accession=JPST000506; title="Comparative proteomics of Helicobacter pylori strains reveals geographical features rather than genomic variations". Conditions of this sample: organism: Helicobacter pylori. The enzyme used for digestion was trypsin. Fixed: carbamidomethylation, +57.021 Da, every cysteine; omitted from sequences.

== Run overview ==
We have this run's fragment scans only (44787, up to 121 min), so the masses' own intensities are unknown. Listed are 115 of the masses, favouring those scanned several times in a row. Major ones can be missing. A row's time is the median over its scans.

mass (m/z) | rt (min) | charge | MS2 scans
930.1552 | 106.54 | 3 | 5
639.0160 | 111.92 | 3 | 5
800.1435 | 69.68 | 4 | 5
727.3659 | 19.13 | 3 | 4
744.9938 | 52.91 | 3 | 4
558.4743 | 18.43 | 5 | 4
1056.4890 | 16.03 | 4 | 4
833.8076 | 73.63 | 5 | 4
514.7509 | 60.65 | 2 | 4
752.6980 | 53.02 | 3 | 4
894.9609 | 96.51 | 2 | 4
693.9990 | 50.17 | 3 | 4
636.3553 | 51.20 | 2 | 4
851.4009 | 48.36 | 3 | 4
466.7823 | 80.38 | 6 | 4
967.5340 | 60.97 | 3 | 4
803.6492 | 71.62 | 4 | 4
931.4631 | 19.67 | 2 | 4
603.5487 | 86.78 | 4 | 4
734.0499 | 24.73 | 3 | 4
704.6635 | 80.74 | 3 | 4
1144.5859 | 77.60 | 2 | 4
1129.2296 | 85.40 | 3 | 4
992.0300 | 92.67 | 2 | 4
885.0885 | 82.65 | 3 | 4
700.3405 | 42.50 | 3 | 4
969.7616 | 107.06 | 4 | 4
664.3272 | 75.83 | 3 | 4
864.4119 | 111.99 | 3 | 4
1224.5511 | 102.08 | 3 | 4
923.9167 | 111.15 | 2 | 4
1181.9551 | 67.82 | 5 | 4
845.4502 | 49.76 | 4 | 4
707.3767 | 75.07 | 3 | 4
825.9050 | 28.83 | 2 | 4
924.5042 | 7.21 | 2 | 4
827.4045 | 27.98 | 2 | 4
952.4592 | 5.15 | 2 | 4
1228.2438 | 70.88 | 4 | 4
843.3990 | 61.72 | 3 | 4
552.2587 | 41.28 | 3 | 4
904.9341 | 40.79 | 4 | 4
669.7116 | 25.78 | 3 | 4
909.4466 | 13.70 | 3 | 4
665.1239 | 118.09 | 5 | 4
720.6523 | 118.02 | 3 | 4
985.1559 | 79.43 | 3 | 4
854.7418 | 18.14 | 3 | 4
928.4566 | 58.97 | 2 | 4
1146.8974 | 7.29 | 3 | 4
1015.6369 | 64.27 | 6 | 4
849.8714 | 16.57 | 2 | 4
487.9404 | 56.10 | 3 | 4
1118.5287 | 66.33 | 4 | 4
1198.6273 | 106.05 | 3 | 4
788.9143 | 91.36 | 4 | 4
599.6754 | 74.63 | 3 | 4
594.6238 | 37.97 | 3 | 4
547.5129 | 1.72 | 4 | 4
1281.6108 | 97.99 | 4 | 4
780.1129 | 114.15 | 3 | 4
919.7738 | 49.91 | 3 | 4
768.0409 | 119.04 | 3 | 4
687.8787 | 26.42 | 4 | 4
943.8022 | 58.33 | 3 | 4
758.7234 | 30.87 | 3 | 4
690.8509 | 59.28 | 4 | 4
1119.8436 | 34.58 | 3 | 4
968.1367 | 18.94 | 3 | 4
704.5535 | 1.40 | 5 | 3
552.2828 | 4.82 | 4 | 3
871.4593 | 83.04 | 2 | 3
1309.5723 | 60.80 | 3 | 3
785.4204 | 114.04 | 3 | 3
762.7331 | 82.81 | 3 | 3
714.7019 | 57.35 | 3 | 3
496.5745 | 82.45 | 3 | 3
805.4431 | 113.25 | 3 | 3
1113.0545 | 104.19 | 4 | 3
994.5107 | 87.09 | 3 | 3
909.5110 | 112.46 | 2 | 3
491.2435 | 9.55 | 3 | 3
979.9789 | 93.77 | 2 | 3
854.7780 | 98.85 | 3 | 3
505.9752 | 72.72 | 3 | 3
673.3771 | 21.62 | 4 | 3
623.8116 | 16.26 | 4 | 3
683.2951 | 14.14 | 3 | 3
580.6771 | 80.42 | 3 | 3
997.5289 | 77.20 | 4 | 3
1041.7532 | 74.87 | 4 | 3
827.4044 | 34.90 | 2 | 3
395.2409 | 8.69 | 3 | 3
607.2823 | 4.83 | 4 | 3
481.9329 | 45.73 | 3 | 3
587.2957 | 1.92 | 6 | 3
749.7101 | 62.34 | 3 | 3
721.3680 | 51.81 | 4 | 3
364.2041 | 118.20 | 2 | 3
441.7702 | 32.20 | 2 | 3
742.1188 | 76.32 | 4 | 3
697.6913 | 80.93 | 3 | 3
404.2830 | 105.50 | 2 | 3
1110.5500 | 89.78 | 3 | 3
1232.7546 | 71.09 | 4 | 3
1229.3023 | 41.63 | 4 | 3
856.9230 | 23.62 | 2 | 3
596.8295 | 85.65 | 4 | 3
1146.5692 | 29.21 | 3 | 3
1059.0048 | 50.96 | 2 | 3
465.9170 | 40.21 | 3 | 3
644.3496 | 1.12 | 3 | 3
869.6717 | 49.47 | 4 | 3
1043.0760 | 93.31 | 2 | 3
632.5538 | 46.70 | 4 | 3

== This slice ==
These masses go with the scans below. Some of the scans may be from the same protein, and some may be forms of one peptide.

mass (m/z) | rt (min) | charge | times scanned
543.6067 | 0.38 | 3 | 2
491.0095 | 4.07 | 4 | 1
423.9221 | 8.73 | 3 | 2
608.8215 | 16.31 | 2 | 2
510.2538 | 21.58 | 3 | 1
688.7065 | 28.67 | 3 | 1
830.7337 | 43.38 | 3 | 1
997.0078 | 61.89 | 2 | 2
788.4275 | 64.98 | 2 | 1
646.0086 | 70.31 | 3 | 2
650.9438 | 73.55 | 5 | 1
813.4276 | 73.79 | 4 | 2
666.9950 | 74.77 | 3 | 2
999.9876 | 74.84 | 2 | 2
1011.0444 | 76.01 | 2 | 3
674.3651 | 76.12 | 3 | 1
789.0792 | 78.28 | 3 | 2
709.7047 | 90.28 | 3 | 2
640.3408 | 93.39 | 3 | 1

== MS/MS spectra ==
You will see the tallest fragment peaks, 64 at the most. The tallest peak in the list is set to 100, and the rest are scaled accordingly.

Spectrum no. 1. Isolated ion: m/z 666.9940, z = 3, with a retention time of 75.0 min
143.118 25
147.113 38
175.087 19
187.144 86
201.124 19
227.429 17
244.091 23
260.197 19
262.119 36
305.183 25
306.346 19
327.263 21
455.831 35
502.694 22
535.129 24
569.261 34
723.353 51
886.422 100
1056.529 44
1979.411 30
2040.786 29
Proposed sequence: FNPINEDIGLYTMCALK
How sure: 90%
Interpreted peaks: {"y1": 147.113, "NE internal": 244.091, "y2": 260.197, "b2": 262.119, "PINED internal": 569.261, "y6": 723.353, "y7": 886.422, "y9": 1056.529}

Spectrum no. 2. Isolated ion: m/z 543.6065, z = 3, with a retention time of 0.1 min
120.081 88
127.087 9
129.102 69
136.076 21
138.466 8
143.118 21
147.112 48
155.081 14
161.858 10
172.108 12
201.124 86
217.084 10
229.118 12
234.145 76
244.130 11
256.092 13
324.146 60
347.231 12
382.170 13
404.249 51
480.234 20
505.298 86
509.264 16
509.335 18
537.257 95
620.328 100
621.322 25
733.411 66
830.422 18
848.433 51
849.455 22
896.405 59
Proposed sequence: WHGVGPFDLDTGLSK
How sure: 99%
Interpreted peaks: {"Imm-F": 120.081, "GP-CO internal": 127.087, "y1-H2O": 129.102, "y1": 147.112, "GP internal": 155.081, "LS internal": 201.124, "DT internal": 217.084, "DL internal": 229.118, "y2": 234.145, "b2": 324.146, "y3": 347.231, "y4": 404.249, "b4": 480.234, "y5": 505.298, "a5": 509.264, "b5": 537.257, "y6": 620.328, "y7": 733.411, "y8-H2O": 830.422, "y8": 848.433, "b8": 896.405}

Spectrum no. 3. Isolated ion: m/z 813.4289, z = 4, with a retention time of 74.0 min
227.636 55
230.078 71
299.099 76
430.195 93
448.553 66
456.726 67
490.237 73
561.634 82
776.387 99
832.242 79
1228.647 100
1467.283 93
Proposed sequence: DNSIIFGHALSGNLHFVVTPILENETERK
How sure: 60%
Interpreted peaks: {"b2": 230.078, "b3-H2O": 299.099, "b4": 430.195, "y6": 776.387, "y10": 1228.647}

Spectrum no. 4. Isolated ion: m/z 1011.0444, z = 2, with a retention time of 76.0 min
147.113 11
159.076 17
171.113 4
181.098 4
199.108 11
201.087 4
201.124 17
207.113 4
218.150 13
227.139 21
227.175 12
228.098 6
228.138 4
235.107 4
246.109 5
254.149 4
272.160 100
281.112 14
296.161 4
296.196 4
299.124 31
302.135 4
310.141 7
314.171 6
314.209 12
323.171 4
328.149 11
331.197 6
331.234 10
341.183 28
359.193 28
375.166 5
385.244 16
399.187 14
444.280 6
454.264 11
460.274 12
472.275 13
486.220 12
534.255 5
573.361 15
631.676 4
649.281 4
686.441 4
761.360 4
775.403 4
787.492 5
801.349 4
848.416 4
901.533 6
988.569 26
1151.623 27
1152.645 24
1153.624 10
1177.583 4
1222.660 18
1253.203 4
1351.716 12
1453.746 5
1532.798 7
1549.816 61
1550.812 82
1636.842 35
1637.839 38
Proposed sequence: SAILSPTEAYSNTLLELAK
How sure: 99%
Interpreted peaks: {"y1": 147.113, "b2": 159.076, "PT-CO internal": 171.113, "PT-H2O internal": 181.098, "PT internal": 199.108, "EA internal": 201.087, "y2-NH3": 201.124, "AY-CO internal": 207.113, "y2": 218.150, "IL internal": 227.175, "AY internal": 235.107, "b3-H2O": 254.149, "b3": 272.160, "ELA-H2O internal": 296.161, "TEA internal": 302.135, "PTE-H2O internal": 310.141, "ELA internal": 314.171, "y3-NH3": 314.209, "PTE internal": 328.149, "y3": 331.234, "b4": 385.244, "PTEA internal": 399.187, "a5": 444.280, "b5-H2O": 454.264, "y4": 460.274, "b5": 472.275, "y5": 573.361, "PTEAYS internal": 649.281, "y6": 686.441, "y14++": 775.403, "y7": 787.492, "y8": 901.533, "y9": 988.569, "y10": 1151.623, "y11": 1222.660, "y12": 1351.716, "y14": 1549.816, "y14 M+1": 1550.812, "y15": 1636.842, "y15 M+1": 1637.839}

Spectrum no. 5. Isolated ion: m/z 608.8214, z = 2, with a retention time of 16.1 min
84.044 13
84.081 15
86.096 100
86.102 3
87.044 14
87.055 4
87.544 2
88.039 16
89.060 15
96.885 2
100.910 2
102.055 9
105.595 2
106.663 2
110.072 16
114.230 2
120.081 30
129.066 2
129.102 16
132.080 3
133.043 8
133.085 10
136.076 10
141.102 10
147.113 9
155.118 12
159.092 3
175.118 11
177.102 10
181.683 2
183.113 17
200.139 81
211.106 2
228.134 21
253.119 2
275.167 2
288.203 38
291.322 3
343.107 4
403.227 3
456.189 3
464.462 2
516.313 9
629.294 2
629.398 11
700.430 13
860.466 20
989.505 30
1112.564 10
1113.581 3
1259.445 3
Proposed sequence: NIECALLDLR
How sure: 99%
Interpreted peaks: {"Imm-E-H2O": 84.044, "Imm-L/I": 86.096, "a1": 87.055, "Imm-D": 88.039, "Imm-E": 102.055, "Imm-C(cam)": 133.043, "y1": 175.118, "a2": 200.139, "b2-NH3": 211.106, "b2": 228.134, "y2": 288.203, "y3": 403.227, "y4": 516.313, "y5": 629.398, "y6": 700.430, "y7": 860.466, "y8": 989.505}

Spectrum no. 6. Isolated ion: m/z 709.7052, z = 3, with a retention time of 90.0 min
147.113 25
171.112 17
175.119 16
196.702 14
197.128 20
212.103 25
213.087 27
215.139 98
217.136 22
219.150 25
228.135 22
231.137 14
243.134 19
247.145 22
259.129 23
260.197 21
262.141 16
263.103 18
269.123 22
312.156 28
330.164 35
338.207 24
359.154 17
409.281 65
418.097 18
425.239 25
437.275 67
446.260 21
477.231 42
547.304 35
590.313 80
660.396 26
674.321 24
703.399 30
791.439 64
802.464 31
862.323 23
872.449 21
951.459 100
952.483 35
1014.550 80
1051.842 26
Proposed sequence: ELFDPNGILNPDVIITNDK
How sure: 45%
Close rivals: ELFDPNGLLNPDVIITNDK 45%
The I/L forms fit the peaks equally well.
Interpreted peaks under the best match: {"y1": 147.113, "a2": 215.139, "b2": 243.134, "y2": 262.141, "PNG internal": 269.123, "PDV internal": 312.156, "y3-NH3": 359.154, "PDVI internal": 425.239, "y4": 477.231, "y5": 590.313, "y6": 703.399, "y7": 802.464, "y9": 1014.550}

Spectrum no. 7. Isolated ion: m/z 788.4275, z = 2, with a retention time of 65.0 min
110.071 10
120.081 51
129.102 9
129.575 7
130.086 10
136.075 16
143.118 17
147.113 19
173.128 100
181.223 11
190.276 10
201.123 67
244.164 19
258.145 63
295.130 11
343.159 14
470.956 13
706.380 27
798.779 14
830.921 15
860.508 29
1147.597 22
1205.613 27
Proposed sequence: SLGLDTESLTDAILK
How sure: 90%
Interpreted peaks: {"y1-H2O": 129.102, "y1-NH3": 130.086, "y1": 147.113, "a2": 173.128, "b2": 201.123, "b3": 258.145, "y8": 860.508}

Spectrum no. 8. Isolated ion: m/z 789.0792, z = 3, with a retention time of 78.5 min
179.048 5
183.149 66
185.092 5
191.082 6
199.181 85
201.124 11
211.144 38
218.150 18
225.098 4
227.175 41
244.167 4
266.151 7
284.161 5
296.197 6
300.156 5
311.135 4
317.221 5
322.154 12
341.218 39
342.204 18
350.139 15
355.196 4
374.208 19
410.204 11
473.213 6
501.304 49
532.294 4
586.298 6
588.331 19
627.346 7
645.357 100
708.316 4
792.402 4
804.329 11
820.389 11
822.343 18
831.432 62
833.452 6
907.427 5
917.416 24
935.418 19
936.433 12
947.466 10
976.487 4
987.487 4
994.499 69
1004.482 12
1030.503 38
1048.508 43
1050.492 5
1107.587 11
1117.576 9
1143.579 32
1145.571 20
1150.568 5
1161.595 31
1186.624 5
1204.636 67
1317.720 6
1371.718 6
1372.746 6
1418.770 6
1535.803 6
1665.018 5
Proposed sequence: IIDAYFSHTIPIYWGSPSVAK
How sure: 50%
Close rivals: ILDAYFSHTIPIYWGSPSVAK 50%
The I/L forms fit the peaks equally well.
Interpreted peaks under the best match: {"IP-CO internal": 183.149, "SP internal": 185.092, "a2": 199.181, "y2-NH3": 201.124, "IP internal": 211.144, "y2": 218.150, "SH internal": 225.098, "b2": 227.175, "PSV-H2O internal": 266.151, "PSV internal": 284.161, "IDA internal": 300.156, "y3": 317.221, "b3": 342.204, "PSVA internal": 355.196, "PIY internal": 374.208, "FSHT internal": 473.213, "y5": 501.304, "y6": 588.331, "y7-H2O": 627.346, "y7": 645.357, "b7-H2O": 792.402, "y8": 831.432, "b8": 947.466, "y9-H2O": 976.487, "y9": 994.499, "b9-H2O": 1030.503, "b9": 1048.508, "y10": 1107.587, "y20-H2O++": 1117.576, "b10-H2O": 1143.579, "b10": 1161.595, "y11-H2O": 1186.624, "y11": 1204.636, "y12": 1317.720, "b12": 1371.718, "y13": 1418.770}

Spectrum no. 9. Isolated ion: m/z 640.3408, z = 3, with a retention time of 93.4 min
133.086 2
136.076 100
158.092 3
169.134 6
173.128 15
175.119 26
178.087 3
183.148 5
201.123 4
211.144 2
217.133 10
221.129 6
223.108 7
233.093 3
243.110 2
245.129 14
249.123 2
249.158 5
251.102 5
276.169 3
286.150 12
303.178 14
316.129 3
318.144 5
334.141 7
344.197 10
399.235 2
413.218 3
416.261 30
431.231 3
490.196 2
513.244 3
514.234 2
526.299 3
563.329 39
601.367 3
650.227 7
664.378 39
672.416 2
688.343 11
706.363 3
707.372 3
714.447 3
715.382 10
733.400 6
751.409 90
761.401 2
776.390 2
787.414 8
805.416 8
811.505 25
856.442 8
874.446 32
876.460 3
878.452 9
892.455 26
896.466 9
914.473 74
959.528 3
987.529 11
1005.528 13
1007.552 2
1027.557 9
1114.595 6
Proposed sequence: EGFKPFVSIYSTFLQR
How sure: 99%
Interpreted peaks: {"Imm-Y": 136.076, "y1-NH3": 158.092, "SI-CO internal": 173.128, "y1": 175.119, "SI internal": 201.123, "PF-CO internal": 217.133, "TF-CO internal": 221.129, "b4-NH3++": 223.108, "YS-H2O internal": 233.093, "PF internal": 245.129, "TF internal": 249.123, "YS internal": 251.102, "FK internal": 276.169, "y2-NH3": 286.150, "y2": 303.178, "b3-H2O": 316.129, "b3": 334.141, "PFV internal": 344.197, "y3-NH3": 399.235, "y3": 416.261, "PFVS internal": 431.231, "y4": 563.329, "y5": 664.378, "b6-H2O": 688.343, "PFVSIY internal": 707.372, "y6-H2O": 733.400, "y6": 751.409, "b7-H2O": 787.414, "b8-H2O": 874.446, "b8": 892.455, "y7-H2O": 896.466, "y7": 914.473, "b9-H2O": 987.529, "y8": 1027.557, "y9": 1114.595}

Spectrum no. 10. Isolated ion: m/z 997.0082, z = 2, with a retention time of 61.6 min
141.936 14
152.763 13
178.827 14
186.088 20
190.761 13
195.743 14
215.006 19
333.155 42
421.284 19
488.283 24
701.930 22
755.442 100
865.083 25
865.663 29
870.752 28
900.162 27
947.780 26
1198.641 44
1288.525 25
Proposed sequence: NAFYDALNAIEPVAGGGSVK
How sure: 60%
Interpreted peaks: {"b2": 186.088, "b3": 333.155, "y13": 1198.641}

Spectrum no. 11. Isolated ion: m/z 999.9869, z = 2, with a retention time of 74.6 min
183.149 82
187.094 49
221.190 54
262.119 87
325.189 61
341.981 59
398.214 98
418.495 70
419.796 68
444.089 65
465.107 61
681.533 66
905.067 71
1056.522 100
Proposed sequence: FNPINEDIGLYTMCALK
How sure: 60%
Interpreted peaks: {"b2": 262.119, "y9": 1056.522}

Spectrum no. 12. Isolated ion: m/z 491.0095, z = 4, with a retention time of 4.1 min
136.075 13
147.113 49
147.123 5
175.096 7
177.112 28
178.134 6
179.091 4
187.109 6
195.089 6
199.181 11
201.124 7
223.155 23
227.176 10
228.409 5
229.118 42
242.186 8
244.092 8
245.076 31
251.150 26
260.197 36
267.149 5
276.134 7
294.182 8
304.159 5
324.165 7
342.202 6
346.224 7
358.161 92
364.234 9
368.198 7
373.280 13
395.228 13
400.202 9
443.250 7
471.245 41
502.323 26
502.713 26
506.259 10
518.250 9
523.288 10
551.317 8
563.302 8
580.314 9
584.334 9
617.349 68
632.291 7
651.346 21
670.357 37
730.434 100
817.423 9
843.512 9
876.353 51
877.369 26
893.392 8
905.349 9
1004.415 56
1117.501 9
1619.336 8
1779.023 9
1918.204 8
Proposed sequence: VSHGHNEDQILLDELLK via the M+1 peak
How sure: 99%
Interpreted peaks: {"y1": 147.113, "b2": 187.109, "HG internal": 195.089, "IL-CO internal": 199.181, "LD-CO internal": 201.124, "IL internal": 227.176, "LD internal": 229.118, "y2-H2O": 242.186, "NE internal": 244.092, "ED internal": 245.076, "y2": 260.197, "b3": 324.165, "LLD internal": 342.202, "LDE internal": 358.161, "y3": 373.280, "LLDE internal": 471.245, "y4": 502.323, "b9++": 502.713, "b5": 518.250, "y5": 617.349, "b6": 632.291, "y6": 730.434, "y7": 843.512, "b8": 876.353, "b9": 1004.415, "b10": 1117.501}

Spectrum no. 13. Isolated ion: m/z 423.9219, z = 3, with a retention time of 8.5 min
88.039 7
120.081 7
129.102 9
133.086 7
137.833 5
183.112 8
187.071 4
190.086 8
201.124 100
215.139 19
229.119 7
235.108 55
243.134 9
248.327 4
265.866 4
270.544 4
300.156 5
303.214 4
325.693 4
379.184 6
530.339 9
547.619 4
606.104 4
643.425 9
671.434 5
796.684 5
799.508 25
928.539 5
Proposed sequence: DLIEGVLNLRK
How sure: 99%
Interpreted peaks: {"a1": 88.039, "y1-H2O": 129.102, "EG internal": 187.071, "a2": 201.124, "IE-CO internal": 215.139, "b2": 229.119, "IE internal": 243.134, "IEG internal": 300.156, "y2": 303.214, "y4": 530.339, "y5": 643.425, "y7": 799.508}

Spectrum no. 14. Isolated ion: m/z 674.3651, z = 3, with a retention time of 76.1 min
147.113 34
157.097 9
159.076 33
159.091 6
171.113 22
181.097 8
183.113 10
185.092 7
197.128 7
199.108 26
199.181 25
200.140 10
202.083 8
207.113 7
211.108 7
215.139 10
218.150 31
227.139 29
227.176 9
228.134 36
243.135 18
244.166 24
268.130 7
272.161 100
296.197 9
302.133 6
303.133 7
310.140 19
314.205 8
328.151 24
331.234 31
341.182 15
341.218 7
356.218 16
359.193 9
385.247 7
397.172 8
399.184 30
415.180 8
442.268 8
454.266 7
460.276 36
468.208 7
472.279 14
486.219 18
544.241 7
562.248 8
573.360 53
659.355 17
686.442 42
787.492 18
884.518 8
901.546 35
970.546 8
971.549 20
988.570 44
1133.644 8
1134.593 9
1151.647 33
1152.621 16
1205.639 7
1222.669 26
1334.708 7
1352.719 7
The same neutral mass as scan 4, at another charge and at about the same time. Recurring here: scan 4's y3, y4, y5, y6, y7, y8, y9 and y11.
Proposed sequence: SAILSPTEAYSNTLLELAK
How sure: 99%
Interpreted peaks: {"y1": 147.113, "SP-CO internal": 157.097, "b2": 159.076, "PT-CO internal": 171.113, "PT-H2O internal": 181.097, "SP internal": 185.092, "TL-H2O internal": 197.128, "PT internal": 199.108, "IL-CO internal": 199.181, "y2-H2O": 200.140, "SN internal": 202.083, "TL internal": 215.139, "y2": 218.150, "IL internal": 227.176, "LE internal": 243.135, "a3": 244.166, "b3": 272.161, "TEA internal": 302.133, "SNT internal": 303.133, "PTE-H2O internal": 310.140, "y3-NH3": 314.205, "PTE internal": 328.151, "y3": 331.234, "LLE internal": 356.218, "b4": 385.247, "SPTE internal": 415.180, "y4-H2O": 442.268, "b5-H2O": 454.266, "y4": 460.276, "b5": 472.279, "PTEAY internal": 562.248, "y5": 573.360, "y6": 686.442, "y7": 787.492, "y8-NH3": 884.518, "y8": 901.546, "y9-H2O": 970.546, "y9-NH3": 971.549, "y9": 988.570, "y10-NH3": 1134.593, "y11-NH3": 1205.639, "y11": 1222.669}

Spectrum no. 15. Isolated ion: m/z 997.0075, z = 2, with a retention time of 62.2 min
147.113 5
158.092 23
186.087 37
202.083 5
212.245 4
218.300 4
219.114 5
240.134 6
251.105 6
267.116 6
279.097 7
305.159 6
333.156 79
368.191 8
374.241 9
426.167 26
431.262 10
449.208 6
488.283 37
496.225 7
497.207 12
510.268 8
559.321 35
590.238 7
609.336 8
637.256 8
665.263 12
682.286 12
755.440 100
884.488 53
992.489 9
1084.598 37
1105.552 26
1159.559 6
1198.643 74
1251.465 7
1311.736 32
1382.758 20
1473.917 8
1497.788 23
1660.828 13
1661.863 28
Proposed sequence: NAFYDALNAIEPVAGGGSVK
How sure: 90%
Interpreted peaks: {"y1": 147.113, "a2": 158.092, "b2": 186.087, "GGS internal": 202.083, "AF internal": 219.114, "YD internal": 279.097, "a3": 305.159, "b3": 333.156, "FYD internal": 426.167, "b4": 496.225, "AFYD internal": 497.207, "b6-NH3": 665.263, "b6": 682.286, "y12": 1084.598, "y13": 1198.643, "y14": 1311.736, "y15": 1382.758, "y16": 1497.788}

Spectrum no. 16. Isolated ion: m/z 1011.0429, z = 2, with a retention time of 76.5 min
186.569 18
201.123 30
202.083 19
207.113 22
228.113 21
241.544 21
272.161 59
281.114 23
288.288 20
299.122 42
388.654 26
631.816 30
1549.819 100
Proposed sequence: SAILSPTEAYSNTLLELAK
How sure: 60%
Interpreted peaks: {"y2-NH3": 201.123, "SN internal": 202.083, "b3": 272.161, "y14": 1549.819}

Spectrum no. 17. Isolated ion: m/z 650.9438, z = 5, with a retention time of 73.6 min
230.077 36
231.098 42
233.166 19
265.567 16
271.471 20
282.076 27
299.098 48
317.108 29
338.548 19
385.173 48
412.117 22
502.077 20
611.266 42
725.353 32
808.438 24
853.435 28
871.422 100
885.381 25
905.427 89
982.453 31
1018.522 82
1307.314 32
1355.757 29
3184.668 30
Proposed sequence: DNSIIFGHALSGNLHFVVTPILENETERK
How sure: 60%
Interpreted peaks: {"b2": 230.077, "b3-H2O": 299.098, "b3": 317.108, "b16-H2O++": 853.435, "y7": 905.427, "y8": 1018.522}

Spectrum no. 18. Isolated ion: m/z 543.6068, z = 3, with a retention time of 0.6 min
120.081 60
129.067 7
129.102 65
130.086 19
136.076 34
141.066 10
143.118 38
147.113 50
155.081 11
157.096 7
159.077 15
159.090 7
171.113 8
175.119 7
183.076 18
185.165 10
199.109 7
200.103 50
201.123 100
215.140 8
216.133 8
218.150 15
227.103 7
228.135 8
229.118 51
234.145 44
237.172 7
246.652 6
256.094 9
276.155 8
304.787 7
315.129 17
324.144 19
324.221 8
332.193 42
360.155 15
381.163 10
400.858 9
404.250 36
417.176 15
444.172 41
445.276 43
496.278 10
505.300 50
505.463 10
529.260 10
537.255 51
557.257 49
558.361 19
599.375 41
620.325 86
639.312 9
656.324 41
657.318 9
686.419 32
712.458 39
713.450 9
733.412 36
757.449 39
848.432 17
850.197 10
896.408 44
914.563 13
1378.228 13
The same precursor as scan 2. The peaks in common include that scan's b8, y1, y2, y4, y5, y6, y7 and y8.
Proposed sequence: WHGVGPFDLDTGLSK
How sure: 99%
Interpreted peaks: {"Imm-F": 120.081, "y1-H2O": 129.102, "y1-NH3": 130.086, "y1": 147.113, "Imm-W": 159.090, "y2-H2O": 216.133, "y2": 234.145, "b2": 324.144, "PFD internal": 360.155, "b3": 381.163, "y4": 404.250, "GPFD internal": 417.176, "y5": 505.300, "b5": 537.255, "y6": 620.325, "y7": 733.412, "y8": 848.432, "b8": 896.408}

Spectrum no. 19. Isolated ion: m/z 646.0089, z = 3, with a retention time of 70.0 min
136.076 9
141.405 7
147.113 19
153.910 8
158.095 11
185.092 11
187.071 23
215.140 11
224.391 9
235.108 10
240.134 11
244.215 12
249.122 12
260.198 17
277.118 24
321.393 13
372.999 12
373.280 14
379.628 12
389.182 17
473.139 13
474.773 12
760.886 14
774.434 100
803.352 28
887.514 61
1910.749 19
Proposed sequence: EGVFEPSGFVLGQSELLK
How sure: 90%
Interpreted peaks: {"y1": 147.113, "PS internal": 185.092, "b2": 187.071, "FE-CO internal": 249.122, "y2": 260.198, "FE internal": 277.118, "y3": 373.280, "PSGF internal": 389.182, "y7": 774.434, "b8": 803.352, "y8": 887.514}

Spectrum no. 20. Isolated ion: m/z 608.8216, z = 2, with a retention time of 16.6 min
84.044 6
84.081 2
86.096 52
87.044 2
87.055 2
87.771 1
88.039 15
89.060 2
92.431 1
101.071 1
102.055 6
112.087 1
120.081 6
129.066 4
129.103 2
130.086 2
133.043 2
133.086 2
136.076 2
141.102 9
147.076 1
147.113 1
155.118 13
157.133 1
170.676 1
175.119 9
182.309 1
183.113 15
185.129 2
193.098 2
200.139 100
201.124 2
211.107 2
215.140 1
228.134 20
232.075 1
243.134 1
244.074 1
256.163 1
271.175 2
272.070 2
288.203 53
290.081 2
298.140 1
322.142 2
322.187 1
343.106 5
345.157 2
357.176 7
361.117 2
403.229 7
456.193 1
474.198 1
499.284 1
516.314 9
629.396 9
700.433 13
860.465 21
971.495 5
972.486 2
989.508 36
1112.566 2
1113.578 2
Same precursor as scan 5. Shared peaks include that scan's y1, y2, y3, y4, y5, y6, y7 and y8.
Proposed sequence: NIECALLDLR
How sure: 99%
Interpreted peaks: {"Imm-E-H2O": 84.044, "Imm-L/I": 86.096, "a1": 87.055, "Imm-D": 88.039, "Imm-E": 102.055, "Imm-R-NH3": 112.087, "Imm-C(cam)": 133.043, "AL-CO internal": 157.133, "y1": 175.119, "AL internal": 185.129, "a2": 200.139, "b2-NH3": 211.107, "IE-CO internal": 215.140, "b2": 228.134, "CA internal": 232.075, "IE internal": 243.134, "y2-NH3": 271.175, "EC-H2O internal": 272.070, "y2": 288.203, "EC internal": 290.081, "ECA-H2O internal": 343.106, "CAL internal": 345.157, "b3": 357.176, "ECA internal": 361.117, "y3": 403.229, "IECA internal": 474.198, "y4-NH3": 499.284, "y4": 516.314, "y5": 629.396, "y6": 700.433, "y7": 860.465, "y8-H2O": 971.495, "y8-NH3": 972.486, "y8": 989.508}

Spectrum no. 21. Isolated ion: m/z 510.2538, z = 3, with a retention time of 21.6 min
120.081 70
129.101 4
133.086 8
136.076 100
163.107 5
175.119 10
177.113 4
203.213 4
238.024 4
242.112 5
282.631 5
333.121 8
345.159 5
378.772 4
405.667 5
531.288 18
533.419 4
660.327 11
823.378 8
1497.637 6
Proposed sequence: TCALLFYENLER
How sure: 90%
Interpreted peaks: {"Imm-F": 120.081, "Imm-Y": 136.076, "y1": 175.119, "b3": 333.121, "CAL internal": 345.159, "y4": 531.288, "y5": 660.327}

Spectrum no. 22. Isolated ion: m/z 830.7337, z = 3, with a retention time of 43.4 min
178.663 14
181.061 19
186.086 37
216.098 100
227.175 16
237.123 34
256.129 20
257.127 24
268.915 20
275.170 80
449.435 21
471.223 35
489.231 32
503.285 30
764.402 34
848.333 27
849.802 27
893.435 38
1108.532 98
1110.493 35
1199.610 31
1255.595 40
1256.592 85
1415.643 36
Proposed sequence: SQSSVIIEDICFSQEDFVEGAK via the M+2 peak
How sure: 55%
Interpreted peaks: {"b2": 216.098, "y3": 275.170, "b5-H2O": 471.223, "b5": 489.231, "y5": 503.285, "y11": 1256.592}

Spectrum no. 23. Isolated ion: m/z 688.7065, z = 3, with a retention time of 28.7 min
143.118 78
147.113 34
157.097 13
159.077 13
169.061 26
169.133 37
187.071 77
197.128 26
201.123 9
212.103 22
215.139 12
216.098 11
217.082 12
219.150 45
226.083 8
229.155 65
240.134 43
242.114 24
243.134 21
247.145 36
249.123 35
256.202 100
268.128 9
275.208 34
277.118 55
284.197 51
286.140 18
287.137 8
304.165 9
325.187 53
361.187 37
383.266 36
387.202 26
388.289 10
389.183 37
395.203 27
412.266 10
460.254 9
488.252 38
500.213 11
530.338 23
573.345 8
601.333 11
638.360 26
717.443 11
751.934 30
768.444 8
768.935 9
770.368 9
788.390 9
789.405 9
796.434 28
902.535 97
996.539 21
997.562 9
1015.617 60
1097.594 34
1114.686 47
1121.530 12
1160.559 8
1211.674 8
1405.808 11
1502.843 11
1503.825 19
Against scan 19, this peptide measures about 128.09 Da heavier. Shared peaks include that scan's b2 and y1. Moved by the same mass: scan 19's y2 to 388.289 (y3 here), y7 to 902.535 (y8 here), y8 to 1015.617 (y9 here).
Proposed sequence: EGVFEPSGFVLGQSELLKK
How sure: 99%
Interpreted peaks: {"y1": 147.113, "a2": 159.077, "b2-H2O": 169.061, "b2": 187.071, "PSG internal": 242.114, "b3-H2O": 268.128, "y2": 275.208, "b3": 286.140, "GVF internal": 304.165, "y3": 388.289, "PSGF internal": 389.183, "PSGFV internal": 488.252, "PSGFVL internal": 601.333, "y6": 717.443, "y14++": 751.934, "y8": 902.535, "y9": 1015.617, "y10": 1114.686, "y13": 1405.808, "y14": 1502.843}

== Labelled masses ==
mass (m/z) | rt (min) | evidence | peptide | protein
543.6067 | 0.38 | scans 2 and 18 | WHGVGPFDLDTGLSK | dxs
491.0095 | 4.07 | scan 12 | VSHGHNEDQILLDELLK via the M+1 peak | D-lactate dehydrogenase (cytochrome) (A0A7K1P0Q3)
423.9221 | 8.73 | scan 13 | DLIEGVLNLRK | D-lactate dehydrogenase (cytochrome) (A0A7K1P0Q3)
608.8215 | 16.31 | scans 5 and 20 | NIECALLDLR | dxs
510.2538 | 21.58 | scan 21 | TCALLFYENLER | D-lactate dehydrogenase (cytochrome) (A0A7K1P0Q3)
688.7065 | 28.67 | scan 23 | EGVFEPSGFVLGQSELLKK | dxs
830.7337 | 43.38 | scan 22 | SQSSVIIEDICFSQEDFVEGAK via the M+2 peak (uncertain) | a variant or close relative of D-lactate dehydrogenase (cytochrome) (A0A7K1P0Q3), if the peptide is right
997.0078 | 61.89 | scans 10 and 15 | NAFYDALNAIEPVAGGGSVK | Fucosyltransferase (A0A7K1P3R0)
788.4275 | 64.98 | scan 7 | SLGLDTESLTDAILK | dxs
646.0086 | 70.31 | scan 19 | EGVFEPSGFVLGQSELLK | dxs
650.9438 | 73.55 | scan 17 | DNSIIFGHALSGNLHFVVTPILENETERK (uncertain) | D-lactate dehydrogenase (cytochrome) (A0A7K1P0Q3), if the peptide is right
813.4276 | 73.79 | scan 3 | DNSIIFGHALSGNLHFVVTPILENETERK (uncertain) | D-lactate dehydrogenase (cytochrome) (A0A7K1P0Q3), if the peptide is right
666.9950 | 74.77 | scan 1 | FNPINEDIGLYTMCALK | D-lactate dehydrogenase (cytochrome) (A0A7K1P0Q3)
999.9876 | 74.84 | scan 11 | FNPINEDIGLYTMCALK (uncertain) | D-lactate dehydrogenase (cytochrome) (A0A7K1P0Q3), if the peptide is right
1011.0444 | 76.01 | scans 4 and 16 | SAILSPTEAYSNTLLELAK | dxs
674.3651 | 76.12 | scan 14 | SAILSPTEAYSNTLLELAK | dxs
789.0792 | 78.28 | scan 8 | IIDAYFSHTIPIYWGSPSVAK (I or L uncertain) | Fucosyltransferase (A0A7K1P3R0)
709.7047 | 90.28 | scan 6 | ELFDPNGILNPDVIITNDK (I or L uncertain) | D-lactate dehydrogenase (cytochrome) (A0A7K1P0Q3)
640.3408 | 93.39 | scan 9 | EGFKPFVSIYSTFLQR | dxs

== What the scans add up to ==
- Scans 1, 6, 12, 13 and 21: 5 peptides of D-lactate dehydrogenase (cytochrome) (F7218_04045, A0A7K1P0Q3). These scans cover residues 192-202, 270-281, 508-526, 582-598 and 837-853 of its 946 residues. Scans 3, 11, 17 and 22 may belong here too.
- Scans 2, 4, 5, 7, 9, 14, 18, 19, 20 and 23: 7 peptides of 1-deoxy-D-xylulose-5-phosphate synthase (dxs, O25121). These scans cover residues 288-302, 306-324, 373-388, 475-493, 520-529 and 598-612 of its 618 residues. Scan 16 may belong here too.
- Scans 8 and 15: 2 peptides of Fucosyltransferase (F7218_07985, A0A7K1P3R0). These scans cover residues 157-176 and 212-232 of its 333 residues. Scan 10 may belong here too.